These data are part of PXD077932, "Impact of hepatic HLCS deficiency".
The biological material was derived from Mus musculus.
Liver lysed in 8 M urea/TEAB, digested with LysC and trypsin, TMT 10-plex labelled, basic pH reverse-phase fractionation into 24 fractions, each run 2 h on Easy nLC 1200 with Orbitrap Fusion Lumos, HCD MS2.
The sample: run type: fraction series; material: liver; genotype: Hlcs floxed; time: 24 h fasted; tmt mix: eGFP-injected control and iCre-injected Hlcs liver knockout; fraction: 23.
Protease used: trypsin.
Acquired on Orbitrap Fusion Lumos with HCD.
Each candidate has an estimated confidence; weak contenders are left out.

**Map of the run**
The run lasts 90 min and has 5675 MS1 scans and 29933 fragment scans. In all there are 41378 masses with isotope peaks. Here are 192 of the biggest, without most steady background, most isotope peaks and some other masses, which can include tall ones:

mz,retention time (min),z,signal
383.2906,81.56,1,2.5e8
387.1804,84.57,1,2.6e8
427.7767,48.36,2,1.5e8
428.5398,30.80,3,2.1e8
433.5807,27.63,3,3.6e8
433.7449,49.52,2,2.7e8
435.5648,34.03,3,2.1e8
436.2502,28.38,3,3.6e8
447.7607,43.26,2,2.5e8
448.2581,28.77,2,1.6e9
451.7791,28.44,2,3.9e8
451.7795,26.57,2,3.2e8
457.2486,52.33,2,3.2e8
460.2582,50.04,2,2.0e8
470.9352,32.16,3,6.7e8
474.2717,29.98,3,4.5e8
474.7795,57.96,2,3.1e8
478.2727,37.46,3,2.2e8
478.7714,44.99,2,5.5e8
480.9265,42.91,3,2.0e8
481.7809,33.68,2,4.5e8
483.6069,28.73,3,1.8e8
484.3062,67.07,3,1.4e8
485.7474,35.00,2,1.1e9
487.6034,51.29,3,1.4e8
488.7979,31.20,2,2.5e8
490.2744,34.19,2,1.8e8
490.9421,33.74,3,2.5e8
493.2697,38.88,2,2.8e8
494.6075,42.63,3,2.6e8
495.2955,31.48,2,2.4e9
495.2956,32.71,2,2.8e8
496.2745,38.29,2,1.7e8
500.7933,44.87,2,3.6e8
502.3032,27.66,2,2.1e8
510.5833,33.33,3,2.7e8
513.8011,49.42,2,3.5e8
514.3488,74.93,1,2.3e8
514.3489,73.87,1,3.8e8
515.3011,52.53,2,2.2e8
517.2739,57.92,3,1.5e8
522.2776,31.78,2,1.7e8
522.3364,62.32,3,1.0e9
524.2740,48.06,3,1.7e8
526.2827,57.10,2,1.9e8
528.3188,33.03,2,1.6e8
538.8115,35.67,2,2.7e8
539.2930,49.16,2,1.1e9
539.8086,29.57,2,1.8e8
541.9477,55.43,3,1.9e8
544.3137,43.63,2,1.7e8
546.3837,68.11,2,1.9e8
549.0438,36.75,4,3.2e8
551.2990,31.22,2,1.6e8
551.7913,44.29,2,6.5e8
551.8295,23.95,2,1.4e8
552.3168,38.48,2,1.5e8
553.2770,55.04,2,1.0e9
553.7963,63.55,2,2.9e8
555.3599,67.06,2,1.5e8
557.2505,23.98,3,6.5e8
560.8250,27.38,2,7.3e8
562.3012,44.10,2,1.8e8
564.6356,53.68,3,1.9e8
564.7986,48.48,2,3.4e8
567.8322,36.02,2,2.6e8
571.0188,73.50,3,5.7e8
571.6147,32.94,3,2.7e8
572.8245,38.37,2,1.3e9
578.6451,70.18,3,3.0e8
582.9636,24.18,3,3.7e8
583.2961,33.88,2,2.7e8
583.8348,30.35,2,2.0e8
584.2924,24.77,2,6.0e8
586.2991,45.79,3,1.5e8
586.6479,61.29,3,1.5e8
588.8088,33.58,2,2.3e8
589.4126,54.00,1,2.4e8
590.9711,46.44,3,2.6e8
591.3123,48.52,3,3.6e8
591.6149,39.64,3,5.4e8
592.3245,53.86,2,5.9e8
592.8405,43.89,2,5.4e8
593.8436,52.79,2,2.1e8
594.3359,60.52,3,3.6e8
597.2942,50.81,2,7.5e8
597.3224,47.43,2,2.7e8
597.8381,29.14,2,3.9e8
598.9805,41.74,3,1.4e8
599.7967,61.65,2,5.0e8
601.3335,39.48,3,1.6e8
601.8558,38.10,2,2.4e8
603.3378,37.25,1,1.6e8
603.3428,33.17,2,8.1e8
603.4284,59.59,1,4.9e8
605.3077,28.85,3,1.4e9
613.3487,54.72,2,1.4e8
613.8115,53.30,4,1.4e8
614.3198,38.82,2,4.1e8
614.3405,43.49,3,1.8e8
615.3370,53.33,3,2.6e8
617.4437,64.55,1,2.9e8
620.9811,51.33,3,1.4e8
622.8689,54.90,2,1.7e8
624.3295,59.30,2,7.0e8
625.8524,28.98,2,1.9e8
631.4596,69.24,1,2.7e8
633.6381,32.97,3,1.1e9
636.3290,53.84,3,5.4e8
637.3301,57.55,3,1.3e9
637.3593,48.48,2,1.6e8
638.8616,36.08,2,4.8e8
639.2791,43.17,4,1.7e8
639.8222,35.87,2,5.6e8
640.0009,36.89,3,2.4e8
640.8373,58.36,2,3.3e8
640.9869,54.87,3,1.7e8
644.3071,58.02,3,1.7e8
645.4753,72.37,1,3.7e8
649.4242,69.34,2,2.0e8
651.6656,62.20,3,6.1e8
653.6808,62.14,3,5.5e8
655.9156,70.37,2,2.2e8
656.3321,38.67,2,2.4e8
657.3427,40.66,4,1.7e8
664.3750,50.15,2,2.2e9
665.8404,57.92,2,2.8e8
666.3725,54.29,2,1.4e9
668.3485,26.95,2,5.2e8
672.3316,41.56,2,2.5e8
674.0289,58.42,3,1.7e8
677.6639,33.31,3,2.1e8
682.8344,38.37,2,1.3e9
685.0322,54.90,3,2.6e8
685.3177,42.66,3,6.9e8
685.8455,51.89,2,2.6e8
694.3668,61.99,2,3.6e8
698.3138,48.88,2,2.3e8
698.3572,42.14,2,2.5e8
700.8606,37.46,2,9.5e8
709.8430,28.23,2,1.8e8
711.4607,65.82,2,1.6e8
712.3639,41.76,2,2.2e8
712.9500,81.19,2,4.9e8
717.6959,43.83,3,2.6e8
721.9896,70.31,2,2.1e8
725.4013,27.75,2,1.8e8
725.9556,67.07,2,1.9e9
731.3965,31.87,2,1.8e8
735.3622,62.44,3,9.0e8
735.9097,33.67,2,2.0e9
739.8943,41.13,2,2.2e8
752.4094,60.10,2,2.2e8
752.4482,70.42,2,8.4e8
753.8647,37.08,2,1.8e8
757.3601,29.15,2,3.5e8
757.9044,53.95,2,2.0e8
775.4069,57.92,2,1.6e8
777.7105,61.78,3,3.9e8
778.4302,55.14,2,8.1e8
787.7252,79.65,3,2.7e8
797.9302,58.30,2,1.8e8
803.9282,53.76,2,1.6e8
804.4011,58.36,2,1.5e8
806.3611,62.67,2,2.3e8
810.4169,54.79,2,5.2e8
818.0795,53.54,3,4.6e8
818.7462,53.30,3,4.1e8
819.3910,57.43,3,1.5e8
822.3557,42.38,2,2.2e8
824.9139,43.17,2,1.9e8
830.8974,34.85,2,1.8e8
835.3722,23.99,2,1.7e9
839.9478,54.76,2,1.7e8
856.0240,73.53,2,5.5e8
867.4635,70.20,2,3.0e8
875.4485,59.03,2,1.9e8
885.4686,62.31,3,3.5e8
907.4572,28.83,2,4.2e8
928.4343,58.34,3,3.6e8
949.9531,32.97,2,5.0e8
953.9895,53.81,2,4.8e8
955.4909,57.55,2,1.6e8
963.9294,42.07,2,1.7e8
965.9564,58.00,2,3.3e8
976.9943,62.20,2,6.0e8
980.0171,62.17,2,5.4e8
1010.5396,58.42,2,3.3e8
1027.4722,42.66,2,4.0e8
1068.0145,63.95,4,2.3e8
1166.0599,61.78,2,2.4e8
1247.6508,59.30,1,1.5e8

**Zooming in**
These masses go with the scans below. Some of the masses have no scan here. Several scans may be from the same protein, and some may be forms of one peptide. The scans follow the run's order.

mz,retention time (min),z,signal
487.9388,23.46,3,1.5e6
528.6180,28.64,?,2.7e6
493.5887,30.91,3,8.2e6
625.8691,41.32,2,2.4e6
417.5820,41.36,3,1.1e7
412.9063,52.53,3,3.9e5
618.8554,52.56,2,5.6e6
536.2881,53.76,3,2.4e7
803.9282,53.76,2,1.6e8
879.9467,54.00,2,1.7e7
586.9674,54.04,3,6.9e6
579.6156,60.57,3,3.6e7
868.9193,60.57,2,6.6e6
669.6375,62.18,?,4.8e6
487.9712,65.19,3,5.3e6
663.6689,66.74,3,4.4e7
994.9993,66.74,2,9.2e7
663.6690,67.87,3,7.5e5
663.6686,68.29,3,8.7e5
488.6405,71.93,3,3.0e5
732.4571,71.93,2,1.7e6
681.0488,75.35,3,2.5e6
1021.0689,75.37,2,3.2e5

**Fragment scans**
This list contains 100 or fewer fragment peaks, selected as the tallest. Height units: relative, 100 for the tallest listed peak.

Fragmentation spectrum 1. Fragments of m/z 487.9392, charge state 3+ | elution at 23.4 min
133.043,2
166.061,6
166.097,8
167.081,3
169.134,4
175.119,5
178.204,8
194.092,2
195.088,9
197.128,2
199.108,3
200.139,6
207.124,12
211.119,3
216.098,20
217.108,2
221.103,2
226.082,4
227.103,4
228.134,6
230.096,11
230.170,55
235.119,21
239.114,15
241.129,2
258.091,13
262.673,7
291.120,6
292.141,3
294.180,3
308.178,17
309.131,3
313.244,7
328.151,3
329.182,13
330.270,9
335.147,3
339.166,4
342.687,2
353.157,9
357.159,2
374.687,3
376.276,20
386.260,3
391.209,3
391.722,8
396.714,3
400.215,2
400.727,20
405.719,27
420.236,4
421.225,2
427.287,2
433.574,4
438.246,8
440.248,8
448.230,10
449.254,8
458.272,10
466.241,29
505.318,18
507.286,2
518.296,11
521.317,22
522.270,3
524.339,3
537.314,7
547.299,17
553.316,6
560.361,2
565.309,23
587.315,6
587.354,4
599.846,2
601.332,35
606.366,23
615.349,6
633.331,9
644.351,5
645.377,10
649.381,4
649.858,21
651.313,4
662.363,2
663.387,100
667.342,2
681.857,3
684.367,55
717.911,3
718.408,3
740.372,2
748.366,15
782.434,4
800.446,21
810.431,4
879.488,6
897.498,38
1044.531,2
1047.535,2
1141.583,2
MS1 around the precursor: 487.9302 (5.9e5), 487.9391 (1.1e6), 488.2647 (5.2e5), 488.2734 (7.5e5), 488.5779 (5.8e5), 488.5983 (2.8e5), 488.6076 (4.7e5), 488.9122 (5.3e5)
Fragment assignments: {"376.276": "y(1)", "505.318": "y(2)", "606.366": "y(3)", "663.387": "y(4)", "800.446": "y(5)", "400.727": "y(5)^2", "897.498": "y(6)", "449.254": "y(6)^2", "239.114": "b(2)", "353.157": "b(3)", "466.241": "b(4)", "565.309": "b(5)", "662.363": "b(6)", "400.215": "b(7)^2", "645.377": "y(4)-18", "782.434": "y(5)-18", "391.722": "y(5)-18^2", "879.488": "y(6)-18", "440.248": "y(6)-18^2", "221.103": "b(2)-18", "335.147": "b(3)-18", "448.230": "b(4)-18", "547.299": "b(5)-18", "644.351": "b(6)-18", "391.209": "b(7)-18^2", "211.119": "a(2)", "438.246": "a(4)", "537.314": "a(5)", "169.134": "internal-VP-28", "195.088": "internal-HG", "197.128": "internal-VP", "200.139": "internal-NL-28", "207.124": "internal-PH-28", "216.098": "internal-TN", "228.134": "internal-NL", "235.119": "internal-PH", "292.141": "internal-PHG", "329.182": "internal-TNL", "230.170": "intact tag"}
Top hit: HTNLVPHGTEK[TMT6plex]
Probability correct: 99%
From: Murinoglobulin-1 (Mug1, P28665)

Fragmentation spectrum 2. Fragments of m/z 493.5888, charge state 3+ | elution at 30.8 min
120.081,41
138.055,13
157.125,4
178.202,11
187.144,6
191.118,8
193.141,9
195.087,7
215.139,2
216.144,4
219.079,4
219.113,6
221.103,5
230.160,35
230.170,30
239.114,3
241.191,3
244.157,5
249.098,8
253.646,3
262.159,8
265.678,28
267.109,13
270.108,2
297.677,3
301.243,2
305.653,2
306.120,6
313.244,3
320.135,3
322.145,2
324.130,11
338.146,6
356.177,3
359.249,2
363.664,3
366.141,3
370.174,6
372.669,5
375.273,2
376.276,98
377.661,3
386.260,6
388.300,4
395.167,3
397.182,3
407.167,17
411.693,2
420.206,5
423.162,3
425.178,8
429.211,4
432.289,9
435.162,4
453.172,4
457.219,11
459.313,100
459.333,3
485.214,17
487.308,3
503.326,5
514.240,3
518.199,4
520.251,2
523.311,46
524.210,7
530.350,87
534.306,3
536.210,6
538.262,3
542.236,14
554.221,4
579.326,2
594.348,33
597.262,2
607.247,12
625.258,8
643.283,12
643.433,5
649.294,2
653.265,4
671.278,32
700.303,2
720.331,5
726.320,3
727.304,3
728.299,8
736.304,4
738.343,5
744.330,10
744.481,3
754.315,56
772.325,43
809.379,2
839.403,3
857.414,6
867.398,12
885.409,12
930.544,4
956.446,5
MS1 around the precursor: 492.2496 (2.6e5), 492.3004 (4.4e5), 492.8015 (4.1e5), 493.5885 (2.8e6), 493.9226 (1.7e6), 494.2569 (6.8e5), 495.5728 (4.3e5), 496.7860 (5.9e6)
Fragment assignments: {"376.276": "y(1)", "523.311": "y(2)", "262.159": "y(2)^2", "594.348": "y(3)", "297.677": "y(3)^2", "219.113": "b(2)", "485.214": "b(4)", "542.236": "b(5)", "671.278": "b(6)", "772.325": "b(7)", "885.409": "b(8)", "956.446": "b(9)", "359.249": "y(1)-17", "459.313": "y(2)-64", "230.160": "y(2)-64^2", "253.646": "y(2)-17^2", "530.350": "y(3)-64", "265.678": "y(3)-64^2", "643.433": "y(4)-64", "744.481": "y(5)-64", "930.544": "y(7)-64", "653.265": "b(6)-18", "754.315": "b(7)-18", "377.661": "b(7)-18^2", "867.398": "b(8)-18", "191.118": "a(2)", "457.219": "a(4)", "514.240": "a(5)", "643.283": "a(6)", "744.330": "a(7)", "857.414": "a(8)", "187.144": "internal-TL-28", "195.087": "internal-HG", "215.139": "internal-TL", "219.079": "internal-AM[Oxidation]", "239.114": "internal-EH-28", "249.098": "internal-EH-18", "267.109": "internal-EH", "306.120": "internal-EHG-18", "320.135": "internal-AEH-18", "324.130": "internal-EHG", "338.146": "internal-AEH", "395.167": "internal-AEHG", "425.178": "internal-HGET", "453.172": "internal-EHGE", "120.081": "imm. F", "230.170": "intact tag"}
Top hit: FAEHGETLAM[Oxidation]K[TMT6plex]
Probability correct: 99%
From: N-alpha-acetyltransferase 15, NatA auxiliary subunit (Naa15, Q80UM3) (or a close relative)

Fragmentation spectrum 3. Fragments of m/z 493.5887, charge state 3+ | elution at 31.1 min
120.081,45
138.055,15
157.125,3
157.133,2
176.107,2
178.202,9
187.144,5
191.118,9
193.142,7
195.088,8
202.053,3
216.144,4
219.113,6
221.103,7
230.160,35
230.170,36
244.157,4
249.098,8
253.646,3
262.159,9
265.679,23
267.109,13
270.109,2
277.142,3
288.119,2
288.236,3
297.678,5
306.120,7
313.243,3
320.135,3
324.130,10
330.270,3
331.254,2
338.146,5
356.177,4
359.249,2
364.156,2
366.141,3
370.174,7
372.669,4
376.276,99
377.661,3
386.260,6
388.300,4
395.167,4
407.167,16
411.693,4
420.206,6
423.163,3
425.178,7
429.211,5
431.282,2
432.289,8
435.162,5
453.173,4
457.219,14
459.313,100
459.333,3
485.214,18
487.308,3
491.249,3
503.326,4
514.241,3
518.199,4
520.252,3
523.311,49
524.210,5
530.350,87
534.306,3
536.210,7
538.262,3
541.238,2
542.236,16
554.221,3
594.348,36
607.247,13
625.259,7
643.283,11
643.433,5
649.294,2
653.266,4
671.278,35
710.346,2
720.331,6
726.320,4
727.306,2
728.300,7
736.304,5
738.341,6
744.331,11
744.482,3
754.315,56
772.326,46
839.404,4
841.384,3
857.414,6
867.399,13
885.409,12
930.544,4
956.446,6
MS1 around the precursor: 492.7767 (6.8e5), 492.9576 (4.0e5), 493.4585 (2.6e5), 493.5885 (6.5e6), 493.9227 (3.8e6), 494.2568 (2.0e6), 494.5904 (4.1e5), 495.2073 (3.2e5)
The same precursor as scan 2 and at about the same time. Shared peaks include that scan's b(7), b(8), b(9), y(1), y(2), y(2)^2, y(3) and y(3)^2.
Fragment assignments: {"376.276": "y(1)", "523.311": "y(2)", "262.159": "y(2)^2", "594.348": "y(3)", "297.678": "y(3)^2", "219.113": "b(2)", "485.214": "b(4)", "542.236": "b(5)", "671.278": "b(6)", "772.326": "b(7)", "885.409": "b(8)", "956.446": "b(9)", "359.249": "y(1)-17", "459.313": "y(2)-64", "230.160": "y(2)-64^2", "253.646": "y(2)-17^2", "530.350": "y(3)-64", "265.679": "y(3)-64^2", "643.433": "y(4)-64", "744.482": "y(5)-64", "930.544": "y(7)-64", "653.266": "b(6)-18", "754.315": "b(7)-18", "377.661": "b(7)-18^2", "867.399": "b(8)-18", "191.118": "a(2)", "457.219": "a(4)", "514.241": "a(5)", "643.283": "a(6)", "744.331": "a(7)", "857.414": "a(8)", "195.088": "internal-HG", "249.098": "internal-EH-18", "267.109": "internal-EH", "270.109": "internal-GET-18", "288.119": "internal-GET", "306.120": "internal-EHG-18", "320.135": "internal-AEH-18", "324.130": "internal-EHG", "338.146": "internal-AEH", "395.167": "internal-AEHG", "425.178": "internal-HGET", "453.173": "internal-EHGE", "120.081": "imm. F", "230.170": "intact tag"}
Top hit: FAEHGETLAM[Oxidation]K[TMT6plex]
Probability correct: 99%
From: N-alpha-acetyltransferase 15, NatA auxiliary subunit (Naa15, Q80UM3) (or a close relative)

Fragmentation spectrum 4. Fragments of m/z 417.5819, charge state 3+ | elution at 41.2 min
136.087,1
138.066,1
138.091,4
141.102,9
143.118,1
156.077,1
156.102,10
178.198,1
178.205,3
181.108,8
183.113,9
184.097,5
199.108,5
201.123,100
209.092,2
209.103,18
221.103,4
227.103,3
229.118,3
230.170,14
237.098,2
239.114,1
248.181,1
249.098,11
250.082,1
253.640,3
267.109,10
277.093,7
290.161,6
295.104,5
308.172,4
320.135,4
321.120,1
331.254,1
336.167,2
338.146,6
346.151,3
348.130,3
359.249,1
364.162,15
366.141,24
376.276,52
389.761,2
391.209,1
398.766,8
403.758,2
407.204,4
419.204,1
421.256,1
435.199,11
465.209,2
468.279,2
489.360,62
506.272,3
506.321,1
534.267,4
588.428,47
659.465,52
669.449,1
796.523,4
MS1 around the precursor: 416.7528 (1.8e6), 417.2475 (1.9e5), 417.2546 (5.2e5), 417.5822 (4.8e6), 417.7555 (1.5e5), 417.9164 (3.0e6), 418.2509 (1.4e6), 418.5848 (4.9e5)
Fragment assignments: {"376.276": "y(1)", "489.360": "y(2)", "588.428": "y(3)", "659.465": "y(4)", "796.523": "y(5)", "398.766": "y(5)^2", "229.118": "b(2)", "359.249": "y(1)-17", "201.123": "a(2)", "181.108": "internal-HA-28", "199.108": "internal-PE-28", "209.092": "internal-PE-18", "209.103": "internal-HA", "227.103": "internal-PE", "239.114": "internal-EH-28", "249.098": "internal-EH-18", "267.109": "internal-EH", "308.172": "internal-HAV", "320.135": "internal-EHA-18", "338.146": "internal-EHA", "346.151": "internal-PEH-18", "364.162": "internal-PEH", "421.256": "internal-HAVL", "435.199": "internal-PEHA", "534.267": "internal-PEHAV", "230.170": "intact tag"}
Top hit: DLPEHAVLK[TMT6plex]
Probability correct: 99%
From: Heterogeneous nuclear ribonucleoprotein U (Hnrnpu, Q8VEK3)

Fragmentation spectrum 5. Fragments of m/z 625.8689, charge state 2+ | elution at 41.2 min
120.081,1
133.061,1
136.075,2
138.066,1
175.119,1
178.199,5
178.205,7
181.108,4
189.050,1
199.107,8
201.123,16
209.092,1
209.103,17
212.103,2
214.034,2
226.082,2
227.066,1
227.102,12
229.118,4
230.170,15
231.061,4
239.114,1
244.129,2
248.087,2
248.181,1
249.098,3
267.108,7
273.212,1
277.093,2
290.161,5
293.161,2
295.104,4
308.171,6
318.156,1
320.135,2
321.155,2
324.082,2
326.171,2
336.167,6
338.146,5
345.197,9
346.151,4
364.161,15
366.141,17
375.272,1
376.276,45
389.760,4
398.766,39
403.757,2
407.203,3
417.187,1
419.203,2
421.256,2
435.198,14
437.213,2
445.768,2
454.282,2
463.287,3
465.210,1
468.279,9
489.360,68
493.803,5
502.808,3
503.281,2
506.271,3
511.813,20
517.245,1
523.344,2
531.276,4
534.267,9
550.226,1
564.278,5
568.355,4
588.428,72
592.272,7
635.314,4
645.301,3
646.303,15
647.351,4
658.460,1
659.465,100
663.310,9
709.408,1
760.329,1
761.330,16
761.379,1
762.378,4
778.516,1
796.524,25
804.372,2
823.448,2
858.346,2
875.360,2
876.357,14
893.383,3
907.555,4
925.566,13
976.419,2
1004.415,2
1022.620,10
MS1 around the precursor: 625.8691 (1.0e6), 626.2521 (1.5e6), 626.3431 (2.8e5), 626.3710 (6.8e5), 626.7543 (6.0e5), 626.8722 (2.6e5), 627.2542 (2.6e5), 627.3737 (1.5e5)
The same neutral mass as scan 4, in a different charge state and at about the same time. Shared peaks include scan 4's b(2), y(1), y(2), y(3), y(4), y(5) and y(5)^2.
Fragment assignments: {"376.276": "y(1)", "489.360": "y(2)", "588.428": "y(3)", "659.465": "y(4)", "796.524": "y(5)", "398.766": "y(5)^2", "925.566": "y(6)", "463.287": "y(6)^2", "1022.620": "y(7)", "511.813": "y(7)^2", "568.355": "y(8)^2", "229.118": "b(2)", "326.171": "b(3)", "592.272": "b(5)", "663.310": "b(6)", "762.378": "b(7)", "907.555": "y(6)-18", "454.282": "y(6)-18^2", "502.808": "y(7)-18^2", "645.301": "b(6)-18", "201.123": "a(2)", "564.278": "a(5)", "635.314": "a(6)", "181.108": "internal-HA-28", "199.107": "internal-PE-28", "209.092": "internal-PE-18", "209.103": "internal-HA", "227.102": "internal-PE", "239.114": "internal-EH-28", "249.098": "internal-EH-18", "267.108": "internal-EH", "308.171": "internal-HAV", "320.135": "internal-EHA-18", "338.146": "internal-EHA", "346.151": "internal-PEH-18", "364.161": "internal-PEH", "421.256": "internal-HAVL", "435.198": "internal-PEHA", "437.213": "internal-EHAV", "534.267": "internal-PEHAV", "647.351": "internal-PEHAVL", "230.170": "intact tag"}
Top hit: DLPEHAVLK[TMT6plex]
Probability correct: 99%
From: Heterogeneous nuclear ribonucleoprotein U (Hnrnpu, Q8VEK3)

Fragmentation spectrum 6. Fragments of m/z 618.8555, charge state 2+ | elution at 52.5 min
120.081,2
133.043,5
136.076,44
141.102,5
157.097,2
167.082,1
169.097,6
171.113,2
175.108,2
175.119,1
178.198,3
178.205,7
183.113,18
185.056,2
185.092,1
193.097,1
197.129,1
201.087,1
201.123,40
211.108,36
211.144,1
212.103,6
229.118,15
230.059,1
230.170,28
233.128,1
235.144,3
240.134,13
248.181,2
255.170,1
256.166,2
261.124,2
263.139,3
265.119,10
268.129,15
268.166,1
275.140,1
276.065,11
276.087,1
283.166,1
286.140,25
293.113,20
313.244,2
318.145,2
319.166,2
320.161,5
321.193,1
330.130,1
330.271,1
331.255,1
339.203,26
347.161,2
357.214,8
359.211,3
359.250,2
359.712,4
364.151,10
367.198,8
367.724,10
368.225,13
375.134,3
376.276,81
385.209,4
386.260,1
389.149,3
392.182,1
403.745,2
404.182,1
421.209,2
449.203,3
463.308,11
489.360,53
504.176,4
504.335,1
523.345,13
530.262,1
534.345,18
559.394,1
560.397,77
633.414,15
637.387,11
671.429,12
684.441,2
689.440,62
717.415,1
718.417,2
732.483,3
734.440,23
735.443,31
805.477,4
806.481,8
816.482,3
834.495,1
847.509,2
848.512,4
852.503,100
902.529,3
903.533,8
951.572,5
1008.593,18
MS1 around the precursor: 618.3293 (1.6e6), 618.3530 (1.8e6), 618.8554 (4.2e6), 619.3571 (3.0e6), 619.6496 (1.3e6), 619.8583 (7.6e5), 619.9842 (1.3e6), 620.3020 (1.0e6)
Fragment assignments: {"376.276": "y(1)", "489.360": "y(2)", "560.397": "y(3)", "689.440": "y(4)", "852.503": "y(5)", "951.572": "y(6)", "1008.593": "y(7)", "229.118": "b(2)", "286.140": "b(3)", "385.209": "b(4)", "359.250": "y(1)-17", "671.429": "y(4)-18", "834.495": "y(5)-18", "211.108": "b(2)-18", "268.129": "b(3)-18", "367.198": "b(4)-18", "530.262": "b(5)-18", "201.123": "a(2)", "357.214": "a(4)", "157.097": "internal-VG", "201.087": "internal-EA", "235.144": "internal-VY-28", "256.166": "internal-VGV", "263.139": "internal-VY", "265.119": "internal-YE-28", "293.113": "internal-YE", "320.161": "internal-GVY", "364.151": "internal-YEA", "392.182": "internal-VYE", "449.203": "internal-GVYE", "136.076": "imm. Y", "230.170": "intact tag"}
Top hit: EVGVYEALK[TMT6plex]
Probability correct: 99%
From: Malate dehydrogenase, cytoplasmic (Mdh1, P14152)

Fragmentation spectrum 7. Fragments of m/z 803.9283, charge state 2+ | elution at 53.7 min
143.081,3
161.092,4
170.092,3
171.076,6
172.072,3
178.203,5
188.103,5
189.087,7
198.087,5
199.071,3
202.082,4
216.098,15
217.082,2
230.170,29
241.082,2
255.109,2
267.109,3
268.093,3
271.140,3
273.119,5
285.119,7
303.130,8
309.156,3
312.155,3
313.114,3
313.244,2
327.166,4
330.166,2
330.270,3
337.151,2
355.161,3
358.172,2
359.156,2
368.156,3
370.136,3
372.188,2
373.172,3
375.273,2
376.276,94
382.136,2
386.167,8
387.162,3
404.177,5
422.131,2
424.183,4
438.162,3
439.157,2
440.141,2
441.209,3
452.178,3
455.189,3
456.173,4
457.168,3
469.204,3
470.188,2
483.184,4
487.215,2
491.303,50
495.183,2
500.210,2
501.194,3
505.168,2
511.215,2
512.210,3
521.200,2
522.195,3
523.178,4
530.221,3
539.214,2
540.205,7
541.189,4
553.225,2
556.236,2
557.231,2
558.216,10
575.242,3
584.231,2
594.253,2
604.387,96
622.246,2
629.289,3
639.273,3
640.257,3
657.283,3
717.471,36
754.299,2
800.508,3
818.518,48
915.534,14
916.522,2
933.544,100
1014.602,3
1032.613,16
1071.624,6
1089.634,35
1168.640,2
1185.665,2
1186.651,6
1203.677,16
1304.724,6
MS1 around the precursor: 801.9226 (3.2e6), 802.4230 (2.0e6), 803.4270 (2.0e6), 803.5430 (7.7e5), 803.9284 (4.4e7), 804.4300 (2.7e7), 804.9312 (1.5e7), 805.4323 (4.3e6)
Fragment assignments: {"376.276": "y(1)", "491.303": "y(2)", "604.387": "y(3)", "717.471": "y(4)", "818.518": "y(5)", "933.544": "y(6)", "1032.613": "y(7)", "1089.634": "y(8)", "1203.677": "y(9)", "1304.724": "y(10)", "189.087": "b(2)", "303.130": "b(3)", "404.177": "b(4)", "575.242": "b(6)", "800.508": "y(5)-18", "915.534": "y(6)-18", "916.522": "y(6)-17", "1014.602": "y(7)-18", "1071.624": "y(8)-18", "1185.665": "y(9)-18", "1186.651": "y(9)-17", "171.076": "b(2)-18", "285.119": "b(3)-18", "386.167": "b(4)-18", "500.210": "b(5)-18", "501.194": "b(5)-17", "557.231": "b(6)-18", "558.216": "b(6)-17", "657.283": "b(7)-17", "161.092": "a(2)", "172.072": "internal-NG", "188.103": "internal-NT-28", "198.087": "internal-NT-18", "199.071": "internal-DT-18", "202.082": "internal-SN", "216.098": "internal-NT", "217.082": "internal-DT", "255.109": "internal-TNG-18", "271.140": "internal-NGV", "273.119": "internal-TNG", "312.155": "internal-DTI-18", "330.166": "internal-DTI", "372.188": "internal-TNGV", "373.172": "internal-GVDT", "387.162": "internal-NTNG", "230.170": "intact tag"}
Top hit: TSNTNGVDTILDK[TMT6plex]
Probability correct: 99%
From: Long-chain fatty acid transport protein 2 (Slc27a2, O35488)

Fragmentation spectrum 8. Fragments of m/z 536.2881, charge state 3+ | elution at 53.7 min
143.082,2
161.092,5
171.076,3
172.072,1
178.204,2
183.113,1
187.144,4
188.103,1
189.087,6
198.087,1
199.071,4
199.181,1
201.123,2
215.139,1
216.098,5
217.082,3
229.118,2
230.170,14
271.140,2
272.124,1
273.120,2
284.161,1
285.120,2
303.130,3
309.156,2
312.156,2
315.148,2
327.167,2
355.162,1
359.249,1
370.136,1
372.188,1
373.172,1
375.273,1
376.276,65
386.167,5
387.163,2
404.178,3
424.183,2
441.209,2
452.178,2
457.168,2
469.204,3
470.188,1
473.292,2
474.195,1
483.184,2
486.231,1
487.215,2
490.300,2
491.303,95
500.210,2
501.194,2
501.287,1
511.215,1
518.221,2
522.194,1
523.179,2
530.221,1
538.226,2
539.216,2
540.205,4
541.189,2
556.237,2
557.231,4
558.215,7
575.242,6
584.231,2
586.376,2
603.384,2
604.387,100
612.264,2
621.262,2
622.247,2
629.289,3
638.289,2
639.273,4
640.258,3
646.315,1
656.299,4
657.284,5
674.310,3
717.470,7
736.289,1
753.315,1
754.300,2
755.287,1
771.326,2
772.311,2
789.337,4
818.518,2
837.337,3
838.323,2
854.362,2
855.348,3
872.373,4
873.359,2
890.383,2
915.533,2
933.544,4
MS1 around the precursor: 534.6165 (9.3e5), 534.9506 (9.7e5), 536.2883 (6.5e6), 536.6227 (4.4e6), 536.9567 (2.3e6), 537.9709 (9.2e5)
The same neutral mass as scan 7, at another charge and at about the same time. Recurring here: that scan's b(4), b(6), y(1), y(2), y(3), y(4), y(5) and y(6).
Fragment assignments: {"376.276": "y(1)", "491.303": "y(2)", "604.387": "y(3)", "717.470": "y(4)", "818.518": "y(5)", "933.544": "y(6)", "189.087": "b(2)", "303.130": "b(3)", "404.178": "b(4)", "518.221": "b(5)", "575.242": "b(6)", "674.310": "b(7)", "789.337": "b(8)", "890.383": "b(9)", "359.249": "y(1)-17", "473.292": "y(2)-18", "586.376": "y(3)-18", "915.533": "y(6)-18", "171.076": "b(2)-18", "285.120": "b(3)-18", "386.167": "b(4)-18", "500.210": "b(5)-18", "501.194": "b(5)-17", "557.231": "b(6)-18", "558.215": "b(6)-17", "656.299": "b(7)-18", "657.284": "b(7)-17", "771.326": "b(8)-18", "772.311": "b(8)-17", "872.373": "b(9)-18", "873.359": "b(9)-17", "161.092": "a(2)", "646.315": "a(7)", "172.072": "internal-NG", "187.144": "internal-TI-28", "188.103": "internal-NT-28", "198.087": "internal-NT-18", "199.071": "internal-DT-18", "201.123": "internal-LD-28", "215.139": "internal-TI", "216.098": "internal-NT", "217.082": "internal-DT", "229.118": "internal-LD", "271.140": "internal-NGV", "272.124": "internal-GVD", "273.120": "internal-TNG", "372.188": "internal-TNGV", "373.172": "internal-GVDT", "387.163": "internal-NTNG", "230.170": "intact tag"}
Top hit: TSNTNGVDTILDK[TMT6plex]
Probability correct: 99%
From: Long-chain fatty acid transport protein 2 (Slc27a2, O35488)

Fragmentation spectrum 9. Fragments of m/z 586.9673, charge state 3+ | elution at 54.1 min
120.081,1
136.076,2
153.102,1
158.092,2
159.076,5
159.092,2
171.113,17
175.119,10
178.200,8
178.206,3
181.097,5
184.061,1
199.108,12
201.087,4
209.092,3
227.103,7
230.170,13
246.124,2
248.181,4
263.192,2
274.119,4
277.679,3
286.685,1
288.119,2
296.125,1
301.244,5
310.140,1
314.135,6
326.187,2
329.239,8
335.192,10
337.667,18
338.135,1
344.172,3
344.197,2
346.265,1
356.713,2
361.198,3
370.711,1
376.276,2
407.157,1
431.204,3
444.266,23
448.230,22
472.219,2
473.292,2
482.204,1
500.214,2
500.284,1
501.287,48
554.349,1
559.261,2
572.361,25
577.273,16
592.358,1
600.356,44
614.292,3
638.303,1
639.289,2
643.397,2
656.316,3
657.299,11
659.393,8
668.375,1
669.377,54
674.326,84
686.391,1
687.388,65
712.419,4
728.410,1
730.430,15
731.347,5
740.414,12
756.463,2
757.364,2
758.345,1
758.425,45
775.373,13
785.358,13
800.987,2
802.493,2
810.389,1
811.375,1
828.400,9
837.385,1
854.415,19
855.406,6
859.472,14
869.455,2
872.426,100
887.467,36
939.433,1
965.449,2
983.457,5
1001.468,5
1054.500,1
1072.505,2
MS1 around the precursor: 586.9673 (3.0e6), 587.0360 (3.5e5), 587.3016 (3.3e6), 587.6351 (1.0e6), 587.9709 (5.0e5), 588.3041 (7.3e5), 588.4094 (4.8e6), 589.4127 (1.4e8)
Fragment assignments: {"175.119": "y(1)", "361.198": "y(2)", "448.230": "y(3)", "577.273": "y(4)", "674.326": "y(5)", "337.667": "y(5)^2", "775.373": "y(6)", "872.426": "y(7)", "1001.468": "y(8)", "1072.505": "y(9)", "329.239": "b(1)", "444.266": "b(2)", "501.287": "b(3)", "600.356": "b(4)", "687.388": "b(5)", "758.425": "b(6)", "887.467": "b(7)", "158.092": "y(1)-17", "344.172": "y(2)-17", "431.204": "y(3)-17", "559.261": "y(4)-18", "656.316": "y(5)-18", "657.299": "y(5)-17", "757.364": "y(6)-18", "758.345": "y(6)-17", "854.415": "y(7)-18", "855.406": "y(7)-17", "983.457": "y(8)-18", "1054.500": "y(9)-18", "669.377": "b(5)-18", "740.414": "b(6)-18", "869.455": "b(7)-18", "301.244": "a(1)", "473.292": "a(3)", "572.361": "a(4)", "659.393": "a(5)", "730.430": "a(6)", "859.472": "a(7)", "159.076": "internal-SA", "171.113": "internal-PT-28", "181.097": "internal-PT-18", "199.108": "internal-PT", "201.087": "internal-AE", "209.092": "internal-EP-18", "227.103": "internal-EP", "246.124": "internal-SW-28", "274.119": "internal-SW", "288.119": "internal-SAE", "296.125": "internal-PES-18", "314.135": "internal-PES", "500.214": "internal-PESW", "159.092": "imm. W", "230.170": "intact tag"}
Top hit: [TMT6plex]-VDGVSAEPTPESWR
Probability correct: 99%
From: Long-chain fatty acid transport protein 2 (Slc27a2, O35488)

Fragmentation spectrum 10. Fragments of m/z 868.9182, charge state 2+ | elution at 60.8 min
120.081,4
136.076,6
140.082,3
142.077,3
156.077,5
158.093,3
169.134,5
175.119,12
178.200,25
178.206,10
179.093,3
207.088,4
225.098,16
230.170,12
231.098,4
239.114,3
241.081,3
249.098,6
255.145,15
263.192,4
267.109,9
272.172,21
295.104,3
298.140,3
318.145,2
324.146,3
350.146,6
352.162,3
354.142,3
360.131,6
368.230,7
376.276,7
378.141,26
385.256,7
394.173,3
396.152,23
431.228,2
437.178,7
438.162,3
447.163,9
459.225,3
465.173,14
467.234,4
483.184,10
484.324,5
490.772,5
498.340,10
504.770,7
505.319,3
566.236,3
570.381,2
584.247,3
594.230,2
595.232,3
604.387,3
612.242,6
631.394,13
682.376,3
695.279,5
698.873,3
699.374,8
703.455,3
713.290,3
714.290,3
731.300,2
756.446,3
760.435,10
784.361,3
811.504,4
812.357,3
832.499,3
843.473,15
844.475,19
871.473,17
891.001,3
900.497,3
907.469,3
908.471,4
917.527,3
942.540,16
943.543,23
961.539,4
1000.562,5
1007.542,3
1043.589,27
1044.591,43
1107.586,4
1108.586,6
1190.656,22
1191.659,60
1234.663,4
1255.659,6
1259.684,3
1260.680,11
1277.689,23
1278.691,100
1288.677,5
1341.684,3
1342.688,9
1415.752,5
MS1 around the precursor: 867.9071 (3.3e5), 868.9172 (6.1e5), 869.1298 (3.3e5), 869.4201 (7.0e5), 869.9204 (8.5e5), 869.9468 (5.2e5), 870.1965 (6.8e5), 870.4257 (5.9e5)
Fragment assignments: {"175.119": "y(1)", "272.172": "y(2)", "385.256": "y(3)", "484.324": "y(4)", "631.394": "y(5)", "760.435": "y(6)", "907.469": "y(7)", "1107.586": "y(9)", "1341.684": "y(11)", "396.152": "b(3)", "483.184": "b(4)", "731.300": "b(6)", "158.093": "y(1)-17", "255.145": "y(2)-17", "368.230": "y(3)-17", "843.473": "y(7)-64", "942.540": "y(8)-64", "1043.589": "y(9)-64", "1190.656": "y(10)-64", "1277.689": "y(11)-64", "241.081": "b(2)-18", "378.141": "b(3)-18", "465.173": "b(4)-18", "612.242": "b(5)-18", "713.290": "b(6)-18", "812.357": "b(7)-18", "231.098": "a(2)", "354.142": "internal-EHS", "120.081": "imm. F", "1108.586": "y(9) isotope"}
Top hit: EEHSFTVM[Oxidation]EFVLPR
Probability correct: 99%
From: Murinoglobulin-1 (Mug1, P28665) (or a close relative)

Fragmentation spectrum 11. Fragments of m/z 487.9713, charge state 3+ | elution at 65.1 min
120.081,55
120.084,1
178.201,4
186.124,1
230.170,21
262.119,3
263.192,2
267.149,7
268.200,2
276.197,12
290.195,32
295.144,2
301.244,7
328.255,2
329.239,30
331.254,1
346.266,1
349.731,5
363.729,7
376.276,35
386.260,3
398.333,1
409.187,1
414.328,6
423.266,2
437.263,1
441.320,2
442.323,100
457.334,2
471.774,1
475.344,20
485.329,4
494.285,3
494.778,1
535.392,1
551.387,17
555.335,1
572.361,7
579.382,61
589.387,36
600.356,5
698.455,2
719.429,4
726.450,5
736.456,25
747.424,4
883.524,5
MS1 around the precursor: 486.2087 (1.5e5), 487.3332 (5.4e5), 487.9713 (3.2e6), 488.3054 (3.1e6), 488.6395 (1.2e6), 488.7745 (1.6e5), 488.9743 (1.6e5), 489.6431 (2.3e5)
Fragment assignments: {"376.276": "y(1)", "475.344": "y(2)", "589.387": "y(3)", "736.456": "y(4)", "883.524": "y(5)", "329.239": "b(1)", "442.323": "b(2)", "579.382": "b(3)", "290.195": "b(3)^2", "726.450": "b(4)", "363.729": "b(4)^2", "437.263": "b(5)^2", "494.285": "b(6)^2", "457.334": "y(2)-18", "572.361": "y(3)-17", "719.429": "y(4)-17", "301.244": "a(1)", "414.328": "a(2)", "551.387": "a(3)", "698.455": "a(4)", "262.119": "internal-FN", "267.149": "internal-FF-28", "295.144": "internal-FF", "409.187": "internal-FFN", "120.081": "imm. F", "230.170": "intact tag"}
Top hit: [TMT6plex]-VLHFFNVK[TMT6plex]
Probability correct: 99%
From: SEC24 homolog D, COPII coat complex component (Sec24d, Q6NXL1)

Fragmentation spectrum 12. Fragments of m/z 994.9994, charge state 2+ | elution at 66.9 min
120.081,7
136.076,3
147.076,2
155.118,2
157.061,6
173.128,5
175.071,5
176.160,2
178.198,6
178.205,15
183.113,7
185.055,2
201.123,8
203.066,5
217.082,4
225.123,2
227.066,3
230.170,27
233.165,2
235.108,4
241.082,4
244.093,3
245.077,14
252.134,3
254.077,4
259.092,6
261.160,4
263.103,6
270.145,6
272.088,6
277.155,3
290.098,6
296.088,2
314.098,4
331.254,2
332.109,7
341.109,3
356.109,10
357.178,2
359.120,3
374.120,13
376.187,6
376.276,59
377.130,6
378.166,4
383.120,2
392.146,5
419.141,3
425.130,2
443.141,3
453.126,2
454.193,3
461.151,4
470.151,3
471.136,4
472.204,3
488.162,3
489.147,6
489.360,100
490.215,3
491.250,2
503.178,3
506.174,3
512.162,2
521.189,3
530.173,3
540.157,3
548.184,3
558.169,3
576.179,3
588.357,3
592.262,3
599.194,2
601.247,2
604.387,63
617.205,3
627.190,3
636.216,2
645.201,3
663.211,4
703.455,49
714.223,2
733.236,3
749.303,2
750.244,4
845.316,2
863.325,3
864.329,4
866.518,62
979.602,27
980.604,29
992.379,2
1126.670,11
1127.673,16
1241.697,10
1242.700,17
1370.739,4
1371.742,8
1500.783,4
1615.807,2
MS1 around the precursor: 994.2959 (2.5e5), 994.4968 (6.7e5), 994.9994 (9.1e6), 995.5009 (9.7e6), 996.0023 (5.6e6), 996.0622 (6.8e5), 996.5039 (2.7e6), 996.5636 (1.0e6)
Fragment assignments: {"376.276": "y(1)", "489.360": "y(2)", "604.387": "y(3)", "703.455": "y(4)", "866.518": "y(5)", "979.602": "y(6)", "1126.670": "y(7)", "1241.697": "y(8)", "1370.739": "y(9)", "201.123": "b(2)", "490.215": "b(5)", "863.325": "b(8)", "183.113": "b(2)-18", "270.145": "b(3)-18", "357.178": "b(4)-18", "472.204": "b(5)-18", "601.247": "b(6)-18", "845.316": "b(8)-18", "992.379": "b(9)-18", "173.128": "a(2)", "147.076": "internal-SS-28", "157.061": "internal-SS-18", "175.071": "internal-SS", "185.055": "internal-SD-18", "203.066": "internal-SD", "217.082": "internal-DE-28", "227.066": "internal-DE-18", "233.165": "internal-FL-28", "235.108": "internal-DF-28", "241.082": "internal-EE-18", "245.077": "internal-DE", "259.092": "internal-EE", "261.160": "internal-FL", "263.103": "internal-DF", "272.088": "internal-SSD-18", "277.155": "internal-LY", "290.098": "internal-SSD", "314.098": "internal-SDE-18", "332.109": "internal-SDE", "356.109": "internal-DEE-18", "374.120": "internal-DEE", "376.187": "internal-DFL", "377.130": "internal-SSSD", "378.166": "internal-YVD", "392.146": "internal-EDF", "419.141": "internal-SSDE", "461.151": "internal-SDEE", "489.147": "internal-DEED", "491.250": "internal-LYVD", "521.189": "internal-EEDF", "120.081": "imm. F", "136.076": "imm. Y", "230.170": "intact tag", "980.604": "y(6) isotope"}
Top hit: LSSSDEEDFLYVDIK[TMT6plex]
Probability correct: 99%
From: Murinoglobulin-1 (Mug1, P28665)

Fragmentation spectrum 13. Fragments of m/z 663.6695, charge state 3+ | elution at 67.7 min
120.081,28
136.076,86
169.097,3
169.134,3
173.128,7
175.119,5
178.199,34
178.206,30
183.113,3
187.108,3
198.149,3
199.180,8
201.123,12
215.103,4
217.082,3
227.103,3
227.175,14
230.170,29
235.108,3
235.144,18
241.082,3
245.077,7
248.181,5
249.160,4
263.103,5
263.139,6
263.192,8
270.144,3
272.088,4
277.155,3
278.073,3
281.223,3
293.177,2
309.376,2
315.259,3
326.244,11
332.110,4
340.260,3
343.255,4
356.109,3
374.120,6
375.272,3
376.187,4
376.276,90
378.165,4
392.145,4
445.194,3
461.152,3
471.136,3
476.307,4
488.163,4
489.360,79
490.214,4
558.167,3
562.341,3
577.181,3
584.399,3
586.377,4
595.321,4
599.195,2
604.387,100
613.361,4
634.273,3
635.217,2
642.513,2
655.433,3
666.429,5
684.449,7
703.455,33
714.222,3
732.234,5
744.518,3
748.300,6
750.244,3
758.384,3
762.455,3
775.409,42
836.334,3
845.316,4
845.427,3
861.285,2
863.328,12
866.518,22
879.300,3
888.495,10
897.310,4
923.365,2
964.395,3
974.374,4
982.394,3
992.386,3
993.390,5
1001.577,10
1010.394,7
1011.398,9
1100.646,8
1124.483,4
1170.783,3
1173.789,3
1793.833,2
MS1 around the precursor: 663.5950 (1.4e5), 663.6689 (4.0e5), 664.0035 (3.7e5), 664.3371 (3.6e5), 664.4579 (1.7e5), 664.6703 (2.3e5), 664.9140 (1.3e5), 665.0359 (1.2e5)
The same neutral mass as scan 12, in a different charge state. The peaks in common include scan 12's b(2), b(5), b(8), y(1), y(2), y(3), y(4) and y(5).
Fragment assignments: {"376.276": "y(1)", "489.360": "y(2)", "604.387": "y(3)", "703.455": "y(4)", "866.518": "y(5)", "201.123": "b(2)", "490.214": "b(5)", "748.300": "b(7)", "863.328": "b(8)", "1010.394": "b(9)", "586.377": "y(3)-18", "183.113": "b(2)-18", "270.144": "b(3)-18", "845.316": "b(8)-18", "992.386": "b(9)-18", "173.128": "a(2)", "982.394": "a(9)", "187.108": "internal-VD-28", "215.103": "internal-VD", "217.082": "internal-DE-28", "235.108": "internal-DF-28", "235.144": "internal-YV-28", "245.077": "internal-DE", "249.160": "internal-LY-28", "263.103": "internal-DF", "263.139": "internal-YV", "277.155": "internal-LY", "332.110": "internal-SDE", "356.109": "internal-DEE-18", "374.120": "internal-DEE", "376.187": "internal-DFL", "378.165": "internal-YVD", "392.145": "internal-EDF", "461.152": "internal-SDEE", "120.081": "imm. F", "136.076": "imm. Y", "230.170": "intact tag", "1011.398": "b(9) isotope"}
Top hit: LSSSDEEDFLYVDIK[TMT6plex]
Probability correct: 99%
From: Murinoglobulin-1 (Mug1, P28665)

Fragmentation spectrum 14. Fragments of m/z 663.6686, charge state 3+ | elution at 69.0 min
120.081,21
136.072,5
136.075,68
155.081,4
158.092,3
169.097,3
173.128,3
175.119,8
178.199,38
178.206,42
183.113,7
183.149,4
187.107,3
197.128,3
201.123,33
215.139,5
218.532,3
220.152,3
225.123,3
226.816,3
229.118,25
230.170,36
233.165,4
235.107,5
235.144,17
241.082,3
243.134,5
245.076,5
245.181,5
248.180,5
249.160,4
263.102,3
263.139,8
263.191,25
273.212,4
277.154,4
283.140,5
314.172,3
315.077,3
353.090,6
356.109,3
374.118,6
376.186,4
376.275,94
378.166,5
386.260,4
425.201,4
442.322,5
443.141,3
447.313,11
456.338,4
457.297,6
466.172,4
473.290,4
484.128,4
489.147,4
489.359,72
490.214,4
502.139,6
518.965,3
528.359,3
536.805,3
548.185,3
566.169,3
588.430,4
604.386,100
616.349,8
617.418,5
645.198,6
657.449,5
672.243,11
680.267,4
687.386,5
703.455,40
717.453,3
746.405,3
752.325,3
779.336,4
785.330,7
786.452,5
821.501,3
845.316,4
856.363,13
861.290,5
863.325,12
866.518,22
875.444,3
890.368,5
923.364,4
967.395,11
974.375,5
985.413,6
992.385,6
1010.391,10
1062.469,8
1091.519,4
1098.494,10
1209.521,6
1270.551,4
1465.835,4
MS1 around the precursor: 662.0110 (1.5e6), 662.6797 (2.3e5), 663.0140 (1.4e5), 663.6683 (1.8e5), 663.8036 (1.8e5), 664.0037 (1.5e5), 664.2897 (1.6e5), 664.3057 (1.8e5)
Same neutral mass as scan 12, at another charge, but 2 min later. Recurring here: scan 12's b(2), b(5), b(8), y(1), y(2), y(3), y(4) and y(5).
Fragment assignments: {"376.275": "y(1)", "489.359": "y(2)", "245.181": "y(2)^2", "604.386": "y(3)", "703.455": "y(4)", "866.518": "y(5)", "201.123": "b(2)", "490.214": "b(5)", "863.325": "b(8)", "1010.391": "b(9)", "183.113": "b(2)-18", "845.316": "b(8)-18", "992.385": "b(9)-18", "173.128": "a(2)", "229.118": "internal-DI", "235.107": "internal-DF-28", "235.144": "internal-YV-28", "245.076": "internal-DE", "249.160": "internal-LY-28", "263.102": "internal-DF", "263.139": "internal-YV", "277.154": "internal-LY", "356.109": "internal-DEE-18", "374.118": "internal-DEE", "376.186": "internal-DFL", "378.166": "internal-YVD", "489.147": "internal-DEED", "120.081": "imm. F", "136.075": "imm. Y", "230.170": "intact tag"}
Top hit: LSSSDEEDFLYVDIK[TMT6plex]
Probability correct: 99%
From: Murinoglobulin-1 (Mug1, P28665)

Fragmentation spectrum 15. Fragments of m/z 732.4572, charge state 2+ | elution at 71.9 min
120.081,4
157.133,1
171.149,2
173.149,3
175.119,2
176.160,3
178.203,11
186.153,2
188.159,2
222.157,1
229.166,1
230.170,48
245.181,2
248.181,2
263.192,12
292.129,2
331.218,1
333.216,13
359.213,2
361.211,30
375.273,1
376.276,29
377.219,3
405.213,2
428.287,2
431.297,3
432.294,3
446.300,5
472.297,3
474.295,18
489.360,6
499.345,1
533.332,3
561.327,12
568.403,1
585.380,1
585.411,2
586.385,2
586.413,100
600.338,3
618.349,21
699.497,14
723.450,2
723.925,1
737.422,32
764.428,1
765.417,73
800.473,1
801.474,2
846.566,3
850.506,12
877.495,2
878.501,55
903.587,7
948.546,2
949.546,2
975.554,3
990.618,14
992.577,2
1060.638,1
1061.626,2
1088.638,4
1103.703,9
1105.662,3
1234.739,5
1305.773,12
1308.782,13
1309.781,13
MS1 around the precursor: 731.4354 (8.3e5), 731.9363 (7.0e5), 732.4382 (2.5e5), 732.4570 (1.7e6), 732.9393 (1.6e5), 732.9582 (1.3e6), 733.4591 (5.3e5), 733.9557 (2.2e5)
Fragment assignments: {"376.276": "y(1)", "489.360": "y(2)", "586.413": "y(3)", "699.497": "y(4)", "846.566": "y(5)", "903.587": "y(6)", "990.618": "y(7)", "1103.703": "y(8)", "361.211": "b(1)", "474.295": "b(2)", "561.327": "b(3)", "618.349": "b(4)", "765.417": "b(5)", "878.501": "b(6)", "975.554": "b(7)", "1088.638": "b(8)", "568.403": "y(3)-18", "600.338": "b(4)-18", "333.216": "a(1)", "446.300": "a(2)", "533.332": "a(3)", "737.422": "a(5)", "850.506": "a(6)", "1060.638": "a(8)", "723.450": "parent-18^2", "292.129": "internal-SGF", "405.213": "internal-LSGF", "120.081": "imm. F", "230.170": "intact tag"}
Top hit: [TMT6plex]-MLSGFIPLK[TMT6plex]
Probability correct: 99%
From: Murinoglobulin-1 (Mug1, P28665) (or a close relative)

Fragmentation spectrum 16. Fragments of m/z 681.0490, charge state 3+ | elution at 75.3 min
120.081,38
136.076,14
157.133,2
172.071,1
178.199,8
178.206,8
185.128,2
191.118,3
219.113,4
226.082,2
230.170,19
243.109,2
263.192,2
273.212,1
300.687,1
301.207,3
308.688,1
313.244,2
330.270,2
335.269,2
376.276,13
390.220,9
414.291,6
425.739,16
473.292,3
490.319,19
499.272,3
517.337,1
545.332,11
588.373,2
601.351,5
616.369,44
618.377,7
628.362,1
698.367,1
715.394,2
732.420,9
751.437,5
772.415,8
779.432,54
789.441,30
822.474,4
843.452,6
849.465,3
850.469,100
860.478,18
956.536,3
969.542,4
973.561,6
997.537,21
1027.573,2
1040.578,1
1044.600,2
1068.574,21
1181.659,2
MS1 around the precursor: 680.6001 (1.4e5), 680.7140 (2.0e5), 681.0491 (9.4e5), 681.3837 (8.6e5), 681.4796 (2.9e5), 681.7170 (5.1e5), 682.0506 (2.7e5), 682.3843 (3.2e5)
Fragment assignments: {"376.276": "y(1)", "490.319": "y(2)", "618.377": "y(3)", "732.420": "y(4)", "789.441": "y(5)", "860.478": "y(6)", "973.561": "y(7)", "1044.600": "y(8)", "301.207": "b(1)", "414.291": "b(2)", "545.332": "b(3)", "616.369": "b(4)", "779.432": "b(5)", "850.469": "b(6)", "997.537": "b(7)", "1068.574": "b(8)", "1181.659": "b(9)", "473.292": "y(2)-17", "601.351": "y(3)-17", "715.394": "y(4)-17", "772.415": "y(5)-17", "843.452": "y(6)-17", "956.536": "y(7)-17", "1027.573": "y(8)-17", "273.212": "a(1)", "517.337": "a(3)", "588.373": "a(4)", "751.437": "a(5)", "822.474": "a(6)", "969.542": "a(7)", "1040.578": "a(8)", "157.133": "internal-AL-28", "172.071": "internal-GN", "185.128": "internal-AL", "191.118": "internal-AF-28", "219.113": "internal-AF", "243.109": "internal-NQ", "120.081": "imm. F", "136.076": "imm. Y", "230.170": "intact tag"}
Top hit: [TMT6plex]-ALMAYAFALAGNQNK[TMT6plex]
Probability correct: 99%
From: Murinoglobulin-1 (Mug1, P28665)

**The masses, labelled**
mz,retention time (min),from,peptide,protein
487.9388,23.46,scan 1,HTNLVPHGTEK[TMT6plex],Mug1
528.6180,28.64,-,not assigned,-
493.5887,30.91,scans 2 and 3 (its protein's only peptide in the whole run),FAEHGETLAM[Oxidation]K[TMT6plex],Naa15 (or a close relative) (rests on one peptide)
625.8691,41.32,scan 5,DLPEHAVLK[TMT6plex],Hnrnpu
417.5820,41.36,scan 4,DLPEHAVLK[TMT6plex],Hnrnpu
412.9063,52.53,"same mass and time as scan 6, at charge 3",EVGVYEALK[TMT6plex],Mdh1
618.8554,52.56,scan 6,EVGVYEALK[TMT6plex],Mdh1
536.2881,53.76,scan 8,TSNTNGVDTILDK[TMT6plex],Slc27a2
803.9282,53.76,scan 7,TSNTNGVDTILDK[TMT6plex],Slc27a2
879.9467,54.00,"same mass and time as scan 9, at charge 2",[TMT6plex]-VDGVSAEPTPESWR,Slc27a2
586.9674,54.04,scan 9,[TMT6plex]-VDGVSAEPTPESWR,Slc27a2
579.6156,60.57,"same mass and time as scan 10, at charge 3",EEHSFTVM[Oxidation]EFVLPR,Mug1 (or a close relative)
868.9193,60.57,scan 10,EEHSFTVM[Oxidation]EFVLPR,Mug1 (or a close relative)
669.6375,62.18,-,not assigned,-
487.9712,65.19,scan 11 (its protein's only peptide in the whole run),[TMT6plex]-VLHFFNVK[TMT6plex],Sec24d (rests on one peptide)
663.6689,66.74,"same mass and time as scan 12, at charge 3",LSSSDEEDFLYVDIK[TMT6plex],Mug1
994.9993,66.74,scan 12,LSSSDEEDFLYVDIK[TMT6plex],Mug1
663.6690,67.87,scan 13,LSSSDEEDFLYVDIK[TMT6plex],Mug1
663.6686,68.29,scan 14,LSSSDEEDFLYVDIK[TMT6plex],Mug1
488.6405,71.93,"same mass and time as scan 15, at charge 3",[TMT6plex]-MLSGFIPLK[TMT6plex],Mug1 (or a close relative)
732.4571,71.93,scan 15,[TMT6plex]-MLSGFIPLK[TMT6plex],Mug1 (or a close relative)
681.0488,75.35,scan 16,[TMT6plex]-ALMAYAFALAGNQNK[TMT6plex],Mug1
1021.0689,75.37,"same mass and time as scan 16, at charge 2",[TMT6plex]-ALMAYAFALAGNQNK[TMT6plex],Mug1

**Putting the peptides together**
- Scans 1, 10, 12, 13, 14, 15 and 16: 5 peptides of Murinoglobulin-1 (Mug1, P28665). These scans cover residues 94-108, 215-228, 645-655, 1150-1164 and 1387-1395 of its 1476 residues. 2 of the peptides could also come from a close relative.
- Scans 7, 8 and 9: 2 peptides of Long-chain fatty acid transport protein 2 (Slc27a2, O35488). These scans cover residues 185-211 of its 620 residues.